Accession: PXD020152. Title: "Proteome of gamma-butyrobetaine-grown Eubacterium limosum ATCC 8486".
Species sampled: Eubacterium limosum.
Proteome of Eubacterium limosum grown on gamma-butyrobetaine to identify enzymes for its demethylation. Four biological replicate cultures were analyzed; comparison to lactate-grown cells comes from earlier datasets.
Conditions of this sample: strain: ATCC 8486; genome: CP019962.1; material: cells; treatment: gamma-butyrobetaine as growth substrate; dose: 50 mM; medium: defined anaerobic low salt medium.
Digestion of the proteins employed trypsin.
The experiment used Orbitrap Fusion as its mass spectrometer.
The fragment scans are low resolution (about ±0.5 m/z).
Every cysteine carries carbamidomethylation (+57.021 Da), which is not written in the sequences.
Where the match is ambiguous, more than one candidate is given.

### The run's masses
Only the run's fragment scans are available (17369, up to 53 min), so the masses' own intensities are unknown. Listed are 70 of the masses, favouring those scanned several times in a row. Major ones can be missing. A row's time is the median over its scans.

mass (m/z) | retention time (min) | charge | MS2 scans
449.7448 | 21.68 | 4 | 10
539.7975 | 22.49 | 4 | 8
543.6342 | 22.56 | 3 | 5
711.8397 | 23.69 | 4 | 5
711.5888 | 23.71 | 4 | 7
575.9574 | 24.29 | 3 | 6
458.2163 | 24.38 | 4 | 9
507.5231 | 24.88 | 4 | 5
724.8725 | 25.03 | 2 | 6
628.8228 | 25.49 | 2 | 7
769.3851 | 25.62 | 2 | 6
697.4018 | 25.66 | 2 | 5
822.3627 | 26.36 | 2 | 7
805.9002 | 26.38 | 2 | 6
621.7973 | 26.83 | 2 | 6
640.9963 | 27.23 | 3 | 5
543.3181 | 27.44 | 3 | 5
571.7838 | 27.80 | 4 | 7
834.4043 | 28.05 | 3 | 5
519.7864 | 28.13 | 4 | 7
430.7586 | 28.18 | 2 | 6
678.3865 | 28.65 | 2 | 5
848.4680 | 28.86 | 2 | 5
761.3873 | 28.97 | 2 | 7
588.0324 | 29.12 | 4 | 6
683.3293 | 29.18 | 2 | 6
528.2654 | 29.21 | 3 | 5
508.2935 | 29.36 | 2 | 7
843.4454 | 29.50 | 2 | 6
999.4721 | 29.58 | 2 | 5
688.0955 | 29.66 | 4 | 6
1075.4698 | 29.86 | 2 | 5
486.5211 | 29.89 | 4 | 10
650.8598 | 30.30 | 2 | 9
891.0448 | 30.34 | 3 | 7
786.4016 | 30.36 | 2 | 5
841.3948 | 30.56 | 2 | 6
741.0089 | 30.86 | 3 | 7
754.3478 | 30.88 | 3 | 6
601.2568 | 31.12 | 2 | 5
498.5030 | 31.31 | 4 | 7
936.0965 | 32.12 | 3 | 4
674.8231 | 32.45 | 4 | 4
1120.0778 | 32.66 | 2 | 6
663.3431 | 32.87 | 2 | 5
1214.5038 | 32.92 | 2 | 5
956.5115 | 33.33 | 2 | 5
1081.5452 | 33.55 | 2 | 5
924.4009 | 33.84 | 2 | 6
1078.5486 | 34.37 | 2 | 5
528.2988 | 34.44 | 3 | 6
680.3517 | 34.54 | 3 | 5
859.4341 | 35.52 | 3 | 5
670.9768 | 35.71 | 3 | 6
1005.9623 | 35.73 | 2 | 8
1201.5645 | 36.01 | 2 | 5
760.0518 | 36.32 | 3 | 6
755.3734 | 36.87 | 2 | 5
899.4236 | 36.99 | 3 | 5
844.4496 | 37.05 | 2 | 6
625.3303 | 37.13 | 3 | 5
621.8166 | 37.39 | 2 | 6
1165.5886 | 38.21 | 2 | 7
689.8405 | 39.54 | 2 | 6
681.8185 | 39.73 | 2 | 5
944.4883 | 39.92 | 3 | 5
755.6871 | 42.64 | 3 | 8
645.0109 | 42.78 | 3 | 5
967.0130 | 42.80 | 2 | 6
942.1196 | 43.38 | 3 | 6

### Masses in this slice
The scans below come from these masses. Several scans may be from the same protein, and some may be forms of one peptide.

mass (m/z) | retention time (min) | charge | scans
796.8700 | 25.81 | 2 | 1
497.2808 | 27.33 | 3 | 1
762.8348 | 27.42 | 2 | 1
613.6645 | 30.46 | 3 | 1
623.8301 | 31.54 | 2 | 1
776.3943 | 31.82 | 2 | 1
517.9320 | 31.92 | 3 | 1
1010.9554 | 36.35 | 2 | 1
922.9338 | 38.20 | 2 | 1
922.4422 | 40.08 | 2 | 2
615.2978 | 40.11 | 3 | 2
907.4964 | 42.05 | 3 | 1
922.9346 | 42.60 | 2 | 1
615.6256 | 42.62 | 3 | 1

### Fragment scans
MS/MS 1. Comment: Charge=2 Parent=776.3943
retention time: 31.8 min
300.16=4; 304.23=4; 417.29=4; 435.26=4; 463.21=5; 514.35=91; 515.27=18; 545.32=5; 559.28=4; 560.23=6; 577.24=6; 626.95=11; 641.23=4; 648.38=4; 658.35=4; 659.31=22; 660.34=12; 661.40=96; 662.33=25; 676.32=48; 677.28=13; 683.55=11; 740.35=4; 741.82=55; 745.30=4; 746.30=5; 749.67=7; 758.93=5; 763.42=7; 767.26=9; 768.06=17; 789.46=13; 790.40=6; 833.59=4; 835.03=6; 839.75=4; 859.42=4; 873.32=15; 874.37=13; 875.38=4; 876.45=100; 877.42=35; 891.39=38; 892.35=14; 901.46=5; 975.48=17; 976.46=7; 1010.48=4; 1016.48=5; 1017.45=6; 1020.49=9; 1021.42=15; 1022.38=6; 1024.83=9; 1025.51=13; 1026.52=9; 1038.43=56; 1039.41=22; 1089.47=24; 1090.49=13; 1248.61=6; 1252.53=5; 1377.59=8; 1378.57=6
Suggested sequence: ADLYNVSQFPIER (0.99)
Ions assigned: 876.45 is y7, 661.40 is y5, 514.35 is y4, 1038.43 is b9, 676.32 is b6, 891.39 is b8, 877.42 is y7 iso1, 662.33 is y5 iso1, 1089.47 is y9, 659.31 is b6-NH3, 1039.41 is b9 iso1, 515.27 is y4 iso1, 975.48 is y8, 1021.42 is b9-NH3, 873.32 is b8-H2O, 892.35 is b8 iso1, 1090.49 is y9 iso1, 789.46 is y6, 677.28 is b6 iso1, 660.34 is b6-NH3 iso1, 626.95 is y10²⁺, 683.55 is y11²⁺, 1020.49 is b9-H2O, 767.26 is precursor-H2O²⁺, 1377.59 is b12, 976.46 is y8 iso1, 763.42 is b7, 790.40 is y6 iso1, 1022.38 is b9-NH3 iso1, 1378.57 is b12 iso1, 1248.61 is b11, 577.24 is b5, 560.23 is b5-NH3, 746.30 is b7-NH3, 545.32 is y9²⁺, 463.21 is b4, 1252.53 is y10, 1010.48 is a9, 417.29 is y3, 658.35 is b6-H2O, 648.38 is a6, 859.42 is y7-NH3, 435.26 is a4, 745.30 is b7-H2O, 304.23 is y2, 300.16 is b3, 559.28 is b5-H2O

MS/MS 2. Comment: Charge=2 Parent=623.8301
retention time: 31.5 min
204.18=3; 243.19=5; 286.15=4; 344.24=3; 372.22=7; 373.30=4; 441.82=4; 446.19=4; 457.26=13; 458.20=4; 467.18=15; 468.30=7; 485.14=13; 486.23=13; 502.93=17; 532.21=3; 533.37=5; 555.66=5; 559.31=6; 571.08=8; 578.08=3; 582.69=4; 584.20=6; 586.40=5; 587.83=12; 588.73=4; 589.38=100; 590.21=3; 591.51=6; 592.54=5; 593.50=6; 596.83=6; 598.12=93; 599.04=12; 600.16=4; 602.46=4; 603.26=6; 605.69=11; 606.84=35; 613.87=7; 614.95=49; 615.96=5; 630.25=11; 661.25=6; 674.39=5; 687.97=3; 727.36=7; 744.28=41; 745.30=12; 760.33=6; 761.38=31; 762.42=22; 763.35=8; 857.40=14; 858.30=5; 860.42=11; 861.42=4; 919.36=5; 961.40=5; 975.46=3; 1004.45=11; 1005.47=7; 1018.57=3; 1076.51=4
Suggested sequence: IGDTVSDILEGK (0.99)
Ions assigned: 614.95 is precursor-H2O²⁺, 744.28 is y7-NH3, 761.38 is y7, 486.23 is b5, 745.30 is y7-NH3 iso1, 860.42 is y8, 559.31 is y5, 674.39 is y6, 961.40 is y9, 1076.51 is y10, 446.19 is y4, 286.15 is b3, 861.42 is y8 iso1, 204.18 is y2

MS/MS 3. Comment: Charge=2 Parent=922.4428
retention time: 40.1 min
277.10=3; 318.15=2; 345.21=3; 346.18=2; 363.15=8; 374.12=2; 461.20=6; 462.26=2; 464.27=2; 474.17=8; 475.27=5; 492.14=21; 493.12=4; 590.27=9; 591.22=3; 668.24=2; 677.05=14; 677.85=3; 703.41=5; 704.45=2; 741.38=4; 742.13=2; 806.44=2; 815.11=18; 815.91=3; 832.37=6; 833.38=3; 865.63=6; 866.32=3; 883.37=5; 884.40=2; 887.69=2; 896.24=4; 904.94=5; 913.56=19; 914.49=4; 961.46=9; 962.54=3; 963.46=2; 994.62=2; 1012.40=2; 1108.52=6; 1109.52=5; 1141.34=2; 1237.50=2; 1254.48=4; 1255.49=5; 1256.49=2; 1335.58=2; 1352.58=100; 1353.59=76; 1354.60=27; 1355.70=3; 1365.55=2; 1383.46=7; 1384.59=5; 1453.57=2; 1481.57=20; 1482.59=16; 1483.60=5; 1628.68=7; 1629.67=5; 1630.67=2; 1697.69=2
Suggested sequence: NTFEPFFEEIESNLK (0.99)
Ions assigned: 1352.58 is y11, 1353.59 is y11 iso1, 492.14 is b4, 1481.57 is y12, 913.56 is precursor-H2O²⁺, 815.11 is y13²⁺, 1482.59 is y12 iso1, 677.05 is y11²⁺, 961.46 is y8, 590.27 is y5, 363.15 is b3, 474.17 is b4-H2O, 1628.68 is y13, 1383.46 is b11, 461.20 is y4, 1108.52 is y9, 832.37 is y7, 1629.67 is y13 iso1, 1255.49 is y10, 1109.52 is y9 iso1, 1384.59 is b11 iso1, 883.37 is b7, 703.41 is y6, 493.12 is b4 iso1, 1254.48 is b10, 741.38 is y12²⁺, 962.54 is y8 iso1, 866.32 is b7-NH3, 591.22 is y5 iso1, 833.38 is y7 iso1, 345.21 is b3-H2O, 1256.49 is y10 iso1, 884.40 is b7 iso1, 374.12 is y3, 462.26 is y4 iso1, 1453.57 is b12-NH3, 704.45 is y6 iso1, 1012.40 is b8, 1335.58 is y11-NH3, 1141.34 is b9, 1365.55 is b11-H2O, 1697.69 is b14

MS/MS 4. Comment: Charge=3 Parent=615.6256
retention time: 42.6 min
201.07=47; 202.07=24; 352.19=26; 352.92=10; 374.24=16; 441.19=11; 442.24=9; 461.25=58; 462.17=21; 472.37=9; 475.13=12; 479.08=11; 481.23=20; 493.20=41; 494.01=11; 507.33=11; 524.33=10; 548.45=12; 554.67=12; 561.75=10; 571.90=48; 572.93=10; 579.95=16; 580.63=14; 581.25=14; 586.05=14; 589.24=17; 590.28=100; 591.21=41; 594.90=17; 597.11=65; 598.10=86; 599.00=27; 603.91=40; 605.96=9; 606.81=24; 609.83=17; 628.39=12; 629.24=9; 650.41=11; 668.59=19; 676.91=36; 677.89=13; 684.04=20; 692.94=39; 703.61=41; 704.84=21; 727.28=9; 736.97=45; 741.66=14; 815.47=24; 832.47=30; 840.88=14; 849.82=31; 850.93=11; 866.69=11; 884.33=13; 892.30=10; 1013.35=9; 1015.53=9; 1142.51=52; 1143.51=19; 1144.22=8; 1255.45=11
Relative to scan 3, this peptide measures about 0.98 Da heavier. The peaks in common include scan 3's y3, y4, y6, y7, y11²⁺ and y12²⁺.
Suggested sequence: N(deam)TFEPFFEEIESNLK (0.95)
Ions assigned: 590.28 is b5 or y5, 461.25 is y4, 1142.51 is b9, 571.90 is b9²⁺, 493.20 is b4, 703.61 is y6, 692.94 is b11²⁺, 676.91 is y11²⁺, 849.82 is b14²⁺, 832.47 is y7, 352.19 is y6²⁺, 462.17 is y4 iso1, 481.23 is y8²⁺, 684.04 is b11-H2O²⁺, 1143.51 is b9 iso1, 609.83 is precursor-H2O³⁺, 374.24 is y3, 741.66 is y12²⁺, 840.88 is b14-H2O²⁺, 884.33 is b7, 628.39 is y10²⁺ or b10²⁺, 475.13 is b4-H2O, 554.67 is y9²⁺, 507.33 is b8²⁺, 494.01 is b4 iso1, 1013.35 is b8, 727.28 is b12-H2O²⁺, 472.37 is y8-H2O²⁺

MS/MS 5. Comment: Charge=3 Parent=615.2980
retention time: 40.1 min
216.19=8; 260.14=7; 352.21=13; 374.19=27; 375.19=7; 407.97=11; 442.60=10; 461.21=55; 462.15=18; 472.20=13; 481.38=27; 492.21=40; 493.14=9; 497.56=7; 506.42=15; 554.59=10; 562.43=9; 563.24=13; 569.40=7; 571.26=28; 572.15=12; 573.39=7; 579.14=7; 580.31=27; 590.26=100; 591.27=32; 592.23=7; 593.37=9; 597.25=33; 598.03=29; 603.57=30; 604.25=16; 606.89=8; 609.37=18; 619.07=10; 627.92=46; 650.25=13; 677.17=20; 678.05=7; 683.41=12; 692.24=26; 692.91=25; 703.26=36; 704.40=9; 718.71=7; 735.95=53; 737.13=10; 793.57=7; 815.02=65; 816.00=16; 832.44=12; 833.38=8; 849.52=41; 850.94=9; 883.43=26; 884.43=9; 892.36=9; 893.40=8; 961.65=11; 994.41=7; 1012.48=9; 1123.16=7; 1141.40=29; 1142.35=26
Same neutral mass as scan 3, at another charge and at about the same time. Recurring here: scan 3's b9, y3, y4, y5, y6, y7, y11²⁺ and y13²⁺.
Suggested sequence: NTFEPFFEEIESNLK (0.99)
Ions assigned: 590.26 is y5, 815.02 is y13²⁺, 461.21 is y4, 735.95 is b12²⁺, 627.92 is b10²⁺, 849.52 is b14²⁺, 492.21 is b4, 703.26 is y6, 591.27 is y5 iso1, 1141.40 is b9, 571.26 is b9²⁺ or b5-H2O, 374.19 is y3, 481.38 is y8²⁺, 1142.35 is b9 iso1, 883.43 is b7, 692.24 is b11²⁺, 677.17 is y11²⁺, 462.15 is y4 iso1, 609.37 is precursor-H2O³⁺, 352.21 is y6²⁺, 472.20 is y8-H2O²⁺, 832.44 is y7, 683.41 is b11-H2O²⁺, 554.59 is y9²⁺, 704.40 is y6 iso1, 562.43 is b9-H2O²⁺, 493.14 is b4 iso1, 884.43 is b7 iso1, 1012.48 is b8, 833.38 is y7 iso1, 216.19 is b2, 375.19 is y3 iso1, 260.14 is y2, 994.41 is b8-H2O

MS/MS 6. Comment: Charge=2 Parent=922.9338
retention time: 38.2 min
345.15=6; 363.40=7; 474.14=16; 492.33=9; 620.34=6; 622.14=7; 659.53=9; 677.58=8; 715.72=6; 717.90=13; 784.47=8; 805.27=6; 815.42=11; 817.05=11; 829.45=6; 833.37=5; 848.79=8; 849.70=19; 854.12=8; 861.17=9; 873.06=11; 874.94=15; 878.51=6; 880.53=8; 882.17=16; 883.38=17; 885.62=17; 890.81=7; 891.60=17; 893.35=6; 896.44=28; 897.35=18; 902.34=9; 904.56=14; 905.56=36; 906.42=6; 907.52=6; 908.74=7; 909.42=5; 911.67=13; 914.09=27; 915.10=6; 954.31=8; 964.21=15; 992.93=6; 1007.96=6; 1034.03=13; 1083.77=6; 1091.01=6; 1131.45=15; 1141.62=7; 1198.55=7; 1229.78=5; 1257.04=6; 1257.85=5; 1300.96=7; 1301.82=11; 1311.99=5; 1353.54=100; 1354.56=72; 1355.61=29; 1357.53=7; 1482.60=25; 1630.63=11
Compared with scan 5, this peptide measures about 0.98 Da heavier. Recurring here: that scan's b4, b7, b9 and y11²⁺.
Suggested sequence: NTFEPFFEEIESN(deam)LK (0.90)
Ions assigned: 1353.54 is y11, 1354.56 is y11 iso1, 914.09 is precursor-H2O²⁺, 1482.60 is y12, 883.38 is b7, 474.14 is b4-H2O, 815.42 is y13²⁺ or y7-H2O, 492.33 is b4, 677.58 is y11²⁺, 1141.62 is b9, 345.15 is b3-H2O, 833.37 is y7

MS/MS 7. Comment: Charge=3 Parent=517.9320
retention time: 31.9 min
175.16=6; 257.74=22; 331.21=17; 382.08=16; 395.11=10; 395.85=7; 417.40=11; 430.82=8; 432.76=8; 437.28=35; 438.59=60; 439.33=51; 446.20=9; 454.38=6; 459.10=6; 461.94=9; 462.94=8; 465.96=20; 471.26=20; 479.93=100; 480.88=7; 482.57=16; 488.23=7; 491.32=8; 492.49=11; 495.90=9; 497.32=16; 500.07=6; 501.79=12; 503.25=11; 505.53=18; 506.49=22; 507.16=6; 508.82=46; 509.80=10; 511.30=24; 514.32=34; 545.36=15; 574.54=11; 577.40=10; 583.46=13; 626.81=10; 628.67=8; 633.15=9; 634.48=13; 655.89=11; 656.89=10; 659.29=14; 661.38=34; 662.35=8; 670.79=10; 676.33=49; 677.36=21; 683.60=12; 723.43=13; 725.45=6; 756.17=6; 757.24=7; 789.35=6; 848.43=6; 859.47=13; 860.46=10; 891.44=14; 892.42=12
Same neutral mass as scan 1, in a different charge state and at about the same time. Recurring here: scan 1's b8, y3, y4, y5, y6, y9²⁺, y10²⁺ and y11²⁺.
Suggested sequence: ADLYNVSQFPIER (0.99)
Ions assigned: 438.59 is y7²⁺, 676.33 is b6, 437.28 is b8-H2O²⁺, 514.32 is y4, 661.38 is y5, 257.74 is y4²⁺, 677.36 is b6 iso1, 331.21 is y5²⁺, 497.32 is y4-NH3, 545.36 is y9²⁺, 891.44 is b8, 683.60 is y11²⁺, 417.40 is y3, 395.11 is y6²⁺, 577.40 is b5, 626.81 is y10²⁺, 446.20 is b8²⁺, 662.35 is y5 iso1, 488.23 is y8²⁺, 789.35 is y6, 175.16 is y1

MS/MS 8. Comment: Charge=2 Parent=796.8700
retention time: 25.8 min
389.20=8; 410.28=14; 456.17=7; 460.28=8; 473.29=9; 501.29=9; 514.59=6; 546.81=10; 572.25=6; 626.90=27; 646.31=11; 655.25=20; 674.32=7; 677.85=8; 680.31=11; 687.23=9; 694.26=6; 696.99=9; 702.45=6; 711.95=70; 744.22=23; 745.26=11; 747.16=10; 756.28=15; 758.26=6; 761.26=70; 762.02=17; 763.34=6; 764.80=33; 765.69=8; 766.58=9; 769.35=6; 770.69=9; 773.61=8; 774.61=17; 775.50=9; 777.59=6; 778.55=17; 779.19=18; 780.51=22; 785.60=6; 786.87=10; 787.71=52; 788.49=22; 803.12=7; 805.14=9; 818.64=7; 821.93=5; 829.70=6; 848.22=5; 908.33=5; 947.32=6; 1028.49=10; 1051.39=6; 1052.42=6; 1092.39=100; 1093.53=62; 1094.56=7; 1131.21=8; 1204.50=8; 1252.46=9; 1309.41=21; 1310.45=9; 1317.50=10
Suggested sequence: VALGCPSM(ox)DGEALEK (0.99)
Ions assigned: 1092.39 is y10, 761.26 is y7, 711.95 is y13²⁺, 1093.53 is y10 iso1, 787.71 is precursor-H2O²⁺, 626.90 is y11²⁺, 744.22 is y7-NH3, 1309.41 is y12, 655.25 is y12²⁺, 745.26 is y7-NH3 iso1, 646.31 is y6, 1317.50 is b13, 747.16 is y14²⁺, 546.81 is y10²⁺, 1310.45 is y12 iso1, 1252.46 is y11, 501.29 is b5, 460.28 is y4, 1204.50 is b12, 389.20 is y3, 572.25 is y5-NH3, 947.32 is b9, 908.33 is y8

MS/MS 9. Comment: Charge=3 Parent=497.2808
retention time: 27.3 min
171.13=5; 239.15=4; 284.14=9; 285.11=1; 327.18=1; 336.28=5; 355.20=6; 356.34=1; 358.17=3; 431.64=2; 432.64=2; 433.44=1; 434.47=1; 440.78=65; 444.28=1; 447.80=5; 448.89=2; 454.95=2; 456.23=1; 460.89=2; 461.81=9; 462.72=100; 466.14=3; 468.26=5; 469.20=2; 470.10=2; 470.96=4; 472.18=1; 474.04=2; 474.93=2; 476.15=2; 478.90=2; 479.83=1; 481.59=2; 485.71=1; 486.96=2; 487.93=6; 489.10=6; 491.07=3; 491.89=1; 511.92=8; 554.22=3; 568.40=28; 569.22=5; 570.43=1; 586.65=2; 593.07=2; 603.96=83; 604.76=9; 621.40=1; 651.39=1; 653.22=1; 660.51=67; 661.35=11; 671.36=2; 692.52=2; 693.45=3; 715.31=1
Suggested sequence: GLIAIKPSGVEYDK (0.99)
Ions assigned: 603.96 is y11²⁺, 660.51 is y12²⁺, 440.78 is y12³⁺, 568.40 is y10²⁺ or a6, 284.14 is b3, 511.92 is y9²⁺, 355.20 is b4, 171.13 is b2, 447.80 is y8²⁺, 468.26 is b5, 693.45 is b7, 554.22 is y4, 469.20 is b5 iso1, 356.34 is b4 iso1

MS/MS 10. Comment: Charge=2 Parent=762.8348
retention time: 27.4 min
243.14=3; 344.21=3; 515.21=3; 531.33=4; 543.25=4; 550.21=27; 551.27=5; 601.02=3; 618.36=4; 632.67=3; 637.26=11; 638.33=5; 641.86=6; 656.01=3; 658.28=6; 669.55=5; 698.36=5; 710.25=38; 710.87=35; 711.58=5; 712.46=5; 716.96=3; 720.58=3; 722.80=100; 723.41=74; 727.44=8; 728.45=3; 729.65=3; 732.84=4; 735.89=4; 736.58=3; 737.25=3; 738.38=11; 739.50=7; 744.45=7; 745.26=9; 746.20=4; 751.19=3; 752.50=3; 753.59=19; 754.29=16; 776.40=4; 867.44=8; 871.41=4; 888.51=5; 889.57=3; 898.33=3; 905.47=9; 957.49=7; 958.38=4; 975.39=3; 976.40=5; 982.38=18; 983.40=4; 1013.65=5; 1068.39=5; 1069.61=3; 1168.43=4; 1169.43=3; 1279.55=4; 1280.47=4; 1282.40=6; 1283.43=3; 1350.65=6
Suggested sequence: LENWDETSPYDR (0.99)
Ions assigned: 550.21 is y4, 753.59 is precursor-H2O²⁺, 982.38 is y8, 738.38 is y6, 637.26 is y5, 867.44 is y7, 1350.65 is b11, 658.28 is b5, 641.86 is y10²⁺, 638.33 is y5 iso1, 551.27 is y4 iso1, 888.51 is b7, 983.40 is y8 iso1, 1168.43 is y9, 871.41 is b7-NH3, 543.25 is b4, 975.39 is b8, 243.14 is b2, 515.21 is a4, 1169.43 is y9 iso1

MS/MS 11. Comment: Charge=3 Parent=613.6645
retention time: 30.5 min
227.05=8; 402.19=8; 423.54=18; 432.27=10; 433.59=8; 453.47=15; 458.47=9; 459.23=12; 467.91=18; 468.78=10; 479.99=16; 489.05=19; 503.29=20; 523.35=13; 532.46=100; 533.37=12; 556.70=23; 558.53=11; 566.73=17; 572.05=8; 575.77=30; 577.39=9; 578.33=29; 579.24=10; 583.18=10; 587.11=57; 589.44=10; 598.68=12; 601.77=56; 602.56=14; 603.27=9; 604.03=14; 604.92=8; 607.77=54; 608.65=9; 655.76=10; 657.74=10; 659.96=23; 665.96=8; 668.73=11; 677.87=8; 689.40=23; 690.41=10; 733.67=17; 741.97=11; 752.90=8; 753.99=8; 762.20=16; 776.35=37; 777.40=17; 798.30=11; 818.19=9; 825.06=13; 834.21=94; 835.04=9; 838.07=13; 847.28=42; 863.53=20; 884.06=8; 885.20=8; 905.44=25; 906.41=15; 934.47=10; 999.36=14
Suggested sequence: ATALQHAGLAESSVWGLK (0.99)
Ions assigned: 532.46 is b11²⁺, 834.21 is y16²⁺, 607.77 is precursor-H2O³⁺, 847.28 is b17²⁺, 776.35 is y7, 575.77 is b12²⁺, 905.44 is y8, 659.96 is b14-H2O²⁺, 689.40 is y6, 503.29 is y4, 863.53 is b9, 467.91 is b10²⁺, 777.40 is y7 iso1, 906.41 is y8 iso1, 838.07 is b17-H2O²⁺, 741.97 is y14²⁺, 432.27 is b9²⁺, 934.47 is b10, 690.41 is y6 iso1, 677.87 is y13²⁺, 752.90 is b15-H2O²⁺, 227.05 is b3-NH3

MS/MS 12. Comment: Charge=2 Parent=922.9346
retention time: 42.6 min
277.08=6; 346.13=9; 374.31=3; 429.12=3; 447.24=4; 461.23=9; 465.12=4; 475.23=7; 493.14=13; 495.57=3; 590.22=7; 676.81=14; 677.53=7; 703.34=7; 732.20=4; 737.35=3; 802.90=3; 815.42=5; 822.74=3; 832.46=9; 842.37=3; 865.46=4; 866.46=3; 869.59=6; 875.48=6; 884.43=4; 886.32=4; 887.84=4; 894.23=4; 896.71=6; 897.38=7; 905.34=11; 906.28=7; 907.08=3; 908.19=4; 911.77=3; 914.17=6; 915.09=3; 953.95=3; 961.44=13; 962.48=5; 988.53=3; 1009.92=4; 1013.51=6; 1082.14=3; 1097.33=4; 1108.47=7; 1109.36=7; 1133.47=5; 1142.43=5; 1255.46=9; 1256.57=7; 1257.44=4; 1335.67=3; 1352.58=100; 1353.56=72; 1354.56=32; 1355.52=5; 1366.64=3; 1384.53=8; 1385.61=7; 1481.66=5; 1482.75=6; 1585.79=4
Same neutral mass as scan 4, in a different charge state and at about the same time. The peaks in common include scan 4's b7, b8, b9, y3, y4, y6, y7 and y11²⁺.
Suggested sequence: N(deam)TFEPFFEEIESNLK (0.98)
Ions assigned: 1352.58 is y11, 1353.56 is y11 iso1, 676.81 is y11²⁺, 493.14 is b4, 961.44 is y8, 461.23 is y4, 346.13 is b3-H2O, 832.46 is y7, 1255.46 is b10 or y10, 1384.53 is b11, 703.34 is y6, 1108.47 is y9, 475.23 is b4-H2O, 1385.61 is b11 iso1, 1013.51 is b8, 1482.75 is y12 iso1, 1481.66 is y12, 962.48 is y8 iso1, 1142.43 is b9, 884.43 is b7, 465.12 is a4, 865.46 is y14²⁺, 374.31 is y3, 737.35 is b6, 1335.67 is y11-NH3, 1366.64 is b11-H2O

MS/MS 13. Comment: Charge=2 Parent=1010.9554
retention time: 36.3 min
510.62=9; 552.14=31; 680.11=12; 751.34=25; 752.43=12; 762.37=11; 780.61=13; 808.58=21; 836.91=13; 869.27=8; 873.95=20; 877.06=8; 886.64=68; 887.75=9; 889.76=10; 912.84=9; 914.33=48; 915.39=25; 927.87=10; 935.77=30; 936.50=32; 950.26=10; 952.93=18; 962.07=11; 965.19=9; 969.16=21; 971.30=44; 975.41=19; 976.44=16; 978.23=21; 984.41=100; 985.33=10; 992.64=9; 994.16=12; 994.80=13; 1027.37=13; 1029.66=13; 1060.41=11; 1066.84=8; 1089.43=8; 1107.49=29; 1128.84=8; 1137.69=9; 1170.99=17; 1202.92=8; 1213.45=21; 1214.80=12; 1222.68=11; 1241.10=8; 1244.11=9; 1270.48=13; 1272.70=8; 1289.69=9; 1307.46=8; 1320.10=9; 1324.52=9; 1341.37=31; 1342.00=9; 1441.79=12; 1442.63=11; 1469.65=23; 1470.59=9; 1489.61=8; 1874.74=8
Suggested sequence: GYTEEDIDALYAQFEEK (0.99)
Ions assigned: 914.33 is y7, 1341.37 is b12, 552.14 is y4, 1107.49 is b10, 915.39 is y7 iso1, 751.34 is y6, 1469.65 is b13, 1213.45 is y10, 1270.48 is b11, 1027.37 is y8, 680.11 is y5, 994.16 is b9, 1441.79 is y12, 752.43 is y6 iso1, 1442.63 is y12 iso1, 1470.59 is b13 iso1, 1089.43 is b10-H2O, 1874.74 is b16

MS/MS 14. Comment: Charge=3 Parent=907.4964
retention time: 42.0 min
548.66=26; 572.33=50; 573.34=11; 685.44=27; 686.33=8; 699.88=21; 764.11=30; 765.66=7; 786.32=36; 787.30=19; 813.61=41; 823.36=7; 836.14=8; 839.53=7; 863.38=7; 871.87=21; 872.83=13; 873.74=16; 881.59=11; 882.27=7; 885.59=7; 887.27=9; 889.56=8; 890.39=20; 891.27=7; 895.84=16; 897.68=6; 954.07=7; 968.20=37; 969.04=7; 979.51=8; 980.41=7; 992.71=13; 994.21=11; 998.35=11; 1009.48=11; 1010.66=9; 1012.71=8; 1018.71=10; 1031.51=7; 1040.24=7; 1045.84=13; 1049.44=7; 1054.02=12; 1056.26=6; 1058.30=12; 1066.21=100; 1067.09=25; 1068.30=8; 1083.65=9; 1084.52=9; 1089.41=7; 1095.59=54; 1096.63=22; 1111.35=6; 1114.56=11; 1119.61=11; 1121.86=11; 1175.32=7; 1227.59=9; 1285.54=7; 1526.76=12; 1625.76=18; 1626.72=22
Suggested sequence: LGLDEETQDILGIEVPLVTIPVSGGR (0.90)
Ions assigned: 1066.21 is b20-H2O²⁺, 1095.59 is y11, 572.33 is y6, 813.61 is b15²⁺, 968.20 is b18²⁺, 786.32 is y8, 764.11 is b14²⁺, 685.44 is y7, 1626.72 is b15 iso1, 1096.63 is y11 iso1, 787.30 is y8 iso1, 1625.76 is b15, 1526.76 is b14, 1114.56 is b10 or b21-H2O²⁺, 573.34 is y6 iso1, 1009.48 is b19-H2O²⁺, 1018.71 is b19²⁺, 1227.59 is b11, 686.33 is y7 iso1, 885.59 is y9

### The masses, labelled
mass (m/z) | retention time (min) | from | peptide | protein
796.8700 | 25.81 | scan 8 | VALGCPSM(ox)DGEALEK | Flavodoxin (A0AAC9W3B5)
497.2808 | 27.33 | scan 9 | GLIAIKPSGVEYDK | L-ribulose-5-phosphate 4-epimerase (A0AAC9QUJ2)
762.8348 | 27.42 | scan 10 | LENWDETSPYDR | hprK
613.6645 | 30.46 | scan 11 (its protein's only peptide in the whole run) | ATALQHAGLAESSVWGLK | PepSY domain-containing protein (A0AAC9W1I4) (rests on one peptide)
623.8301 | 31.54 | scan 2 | IGDTVSDILEGK | phnX
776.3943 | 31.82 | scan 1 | ADLYNVSQFPIER | Flavodoxin (A0AAC9W3B5)
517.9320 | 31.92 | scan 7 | ADLYNVSQFPIER | Flavodoxin (A0AAC9W3B5)
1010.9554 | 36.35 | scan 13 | GYTEEDIDALYAQFEEK | phnX
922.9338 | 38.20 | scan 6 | NTFEPFFEEIESN(deam)LK | Flavodoxin (A0AAC9W3B5)
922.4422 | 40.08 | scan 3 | NTFEPFFEEIESNLK | Flavodoxin (A0AAC9W3B5)
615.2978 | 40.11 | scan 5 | NTFEPFFEEIESNLK | Flavodoxin (A0AAC9W3B5)
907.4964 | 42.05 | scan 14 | LGLDEETQDILGIEVPLVTIPVSGGR | hprK
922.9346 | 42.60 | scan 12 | N(deam)TFEPFFEEIESNLK | Flavodoxin (A0AAC9W3B5)
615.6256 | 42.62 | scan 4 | N(deam)TFEPFFEEIESNLK | Flavodoxin (A0AAC9W3B5)

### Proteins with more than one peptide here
- Scans 1, 3, 4, 5, 6, 7, 8 and 12: 3 peptides of Flavodoxin (B2M23_10150, A0AAC9W3B5). These scans cover residues 39-51 and 58-87 of its 148 residues.
- Scans 2 and 13: 2 peptides of Phosphonoacetaldehyde hydrolase (phnX, A0AAC9QWH4). These scans cover residues 76-92 and 184-195 of its 262 residues.
- Scans 10 and 14: 2 peptides of HPr kinase/phosphorylase (hprK, A0ABT5UKL7). These scans cover residues 236-273 of its 331 residues.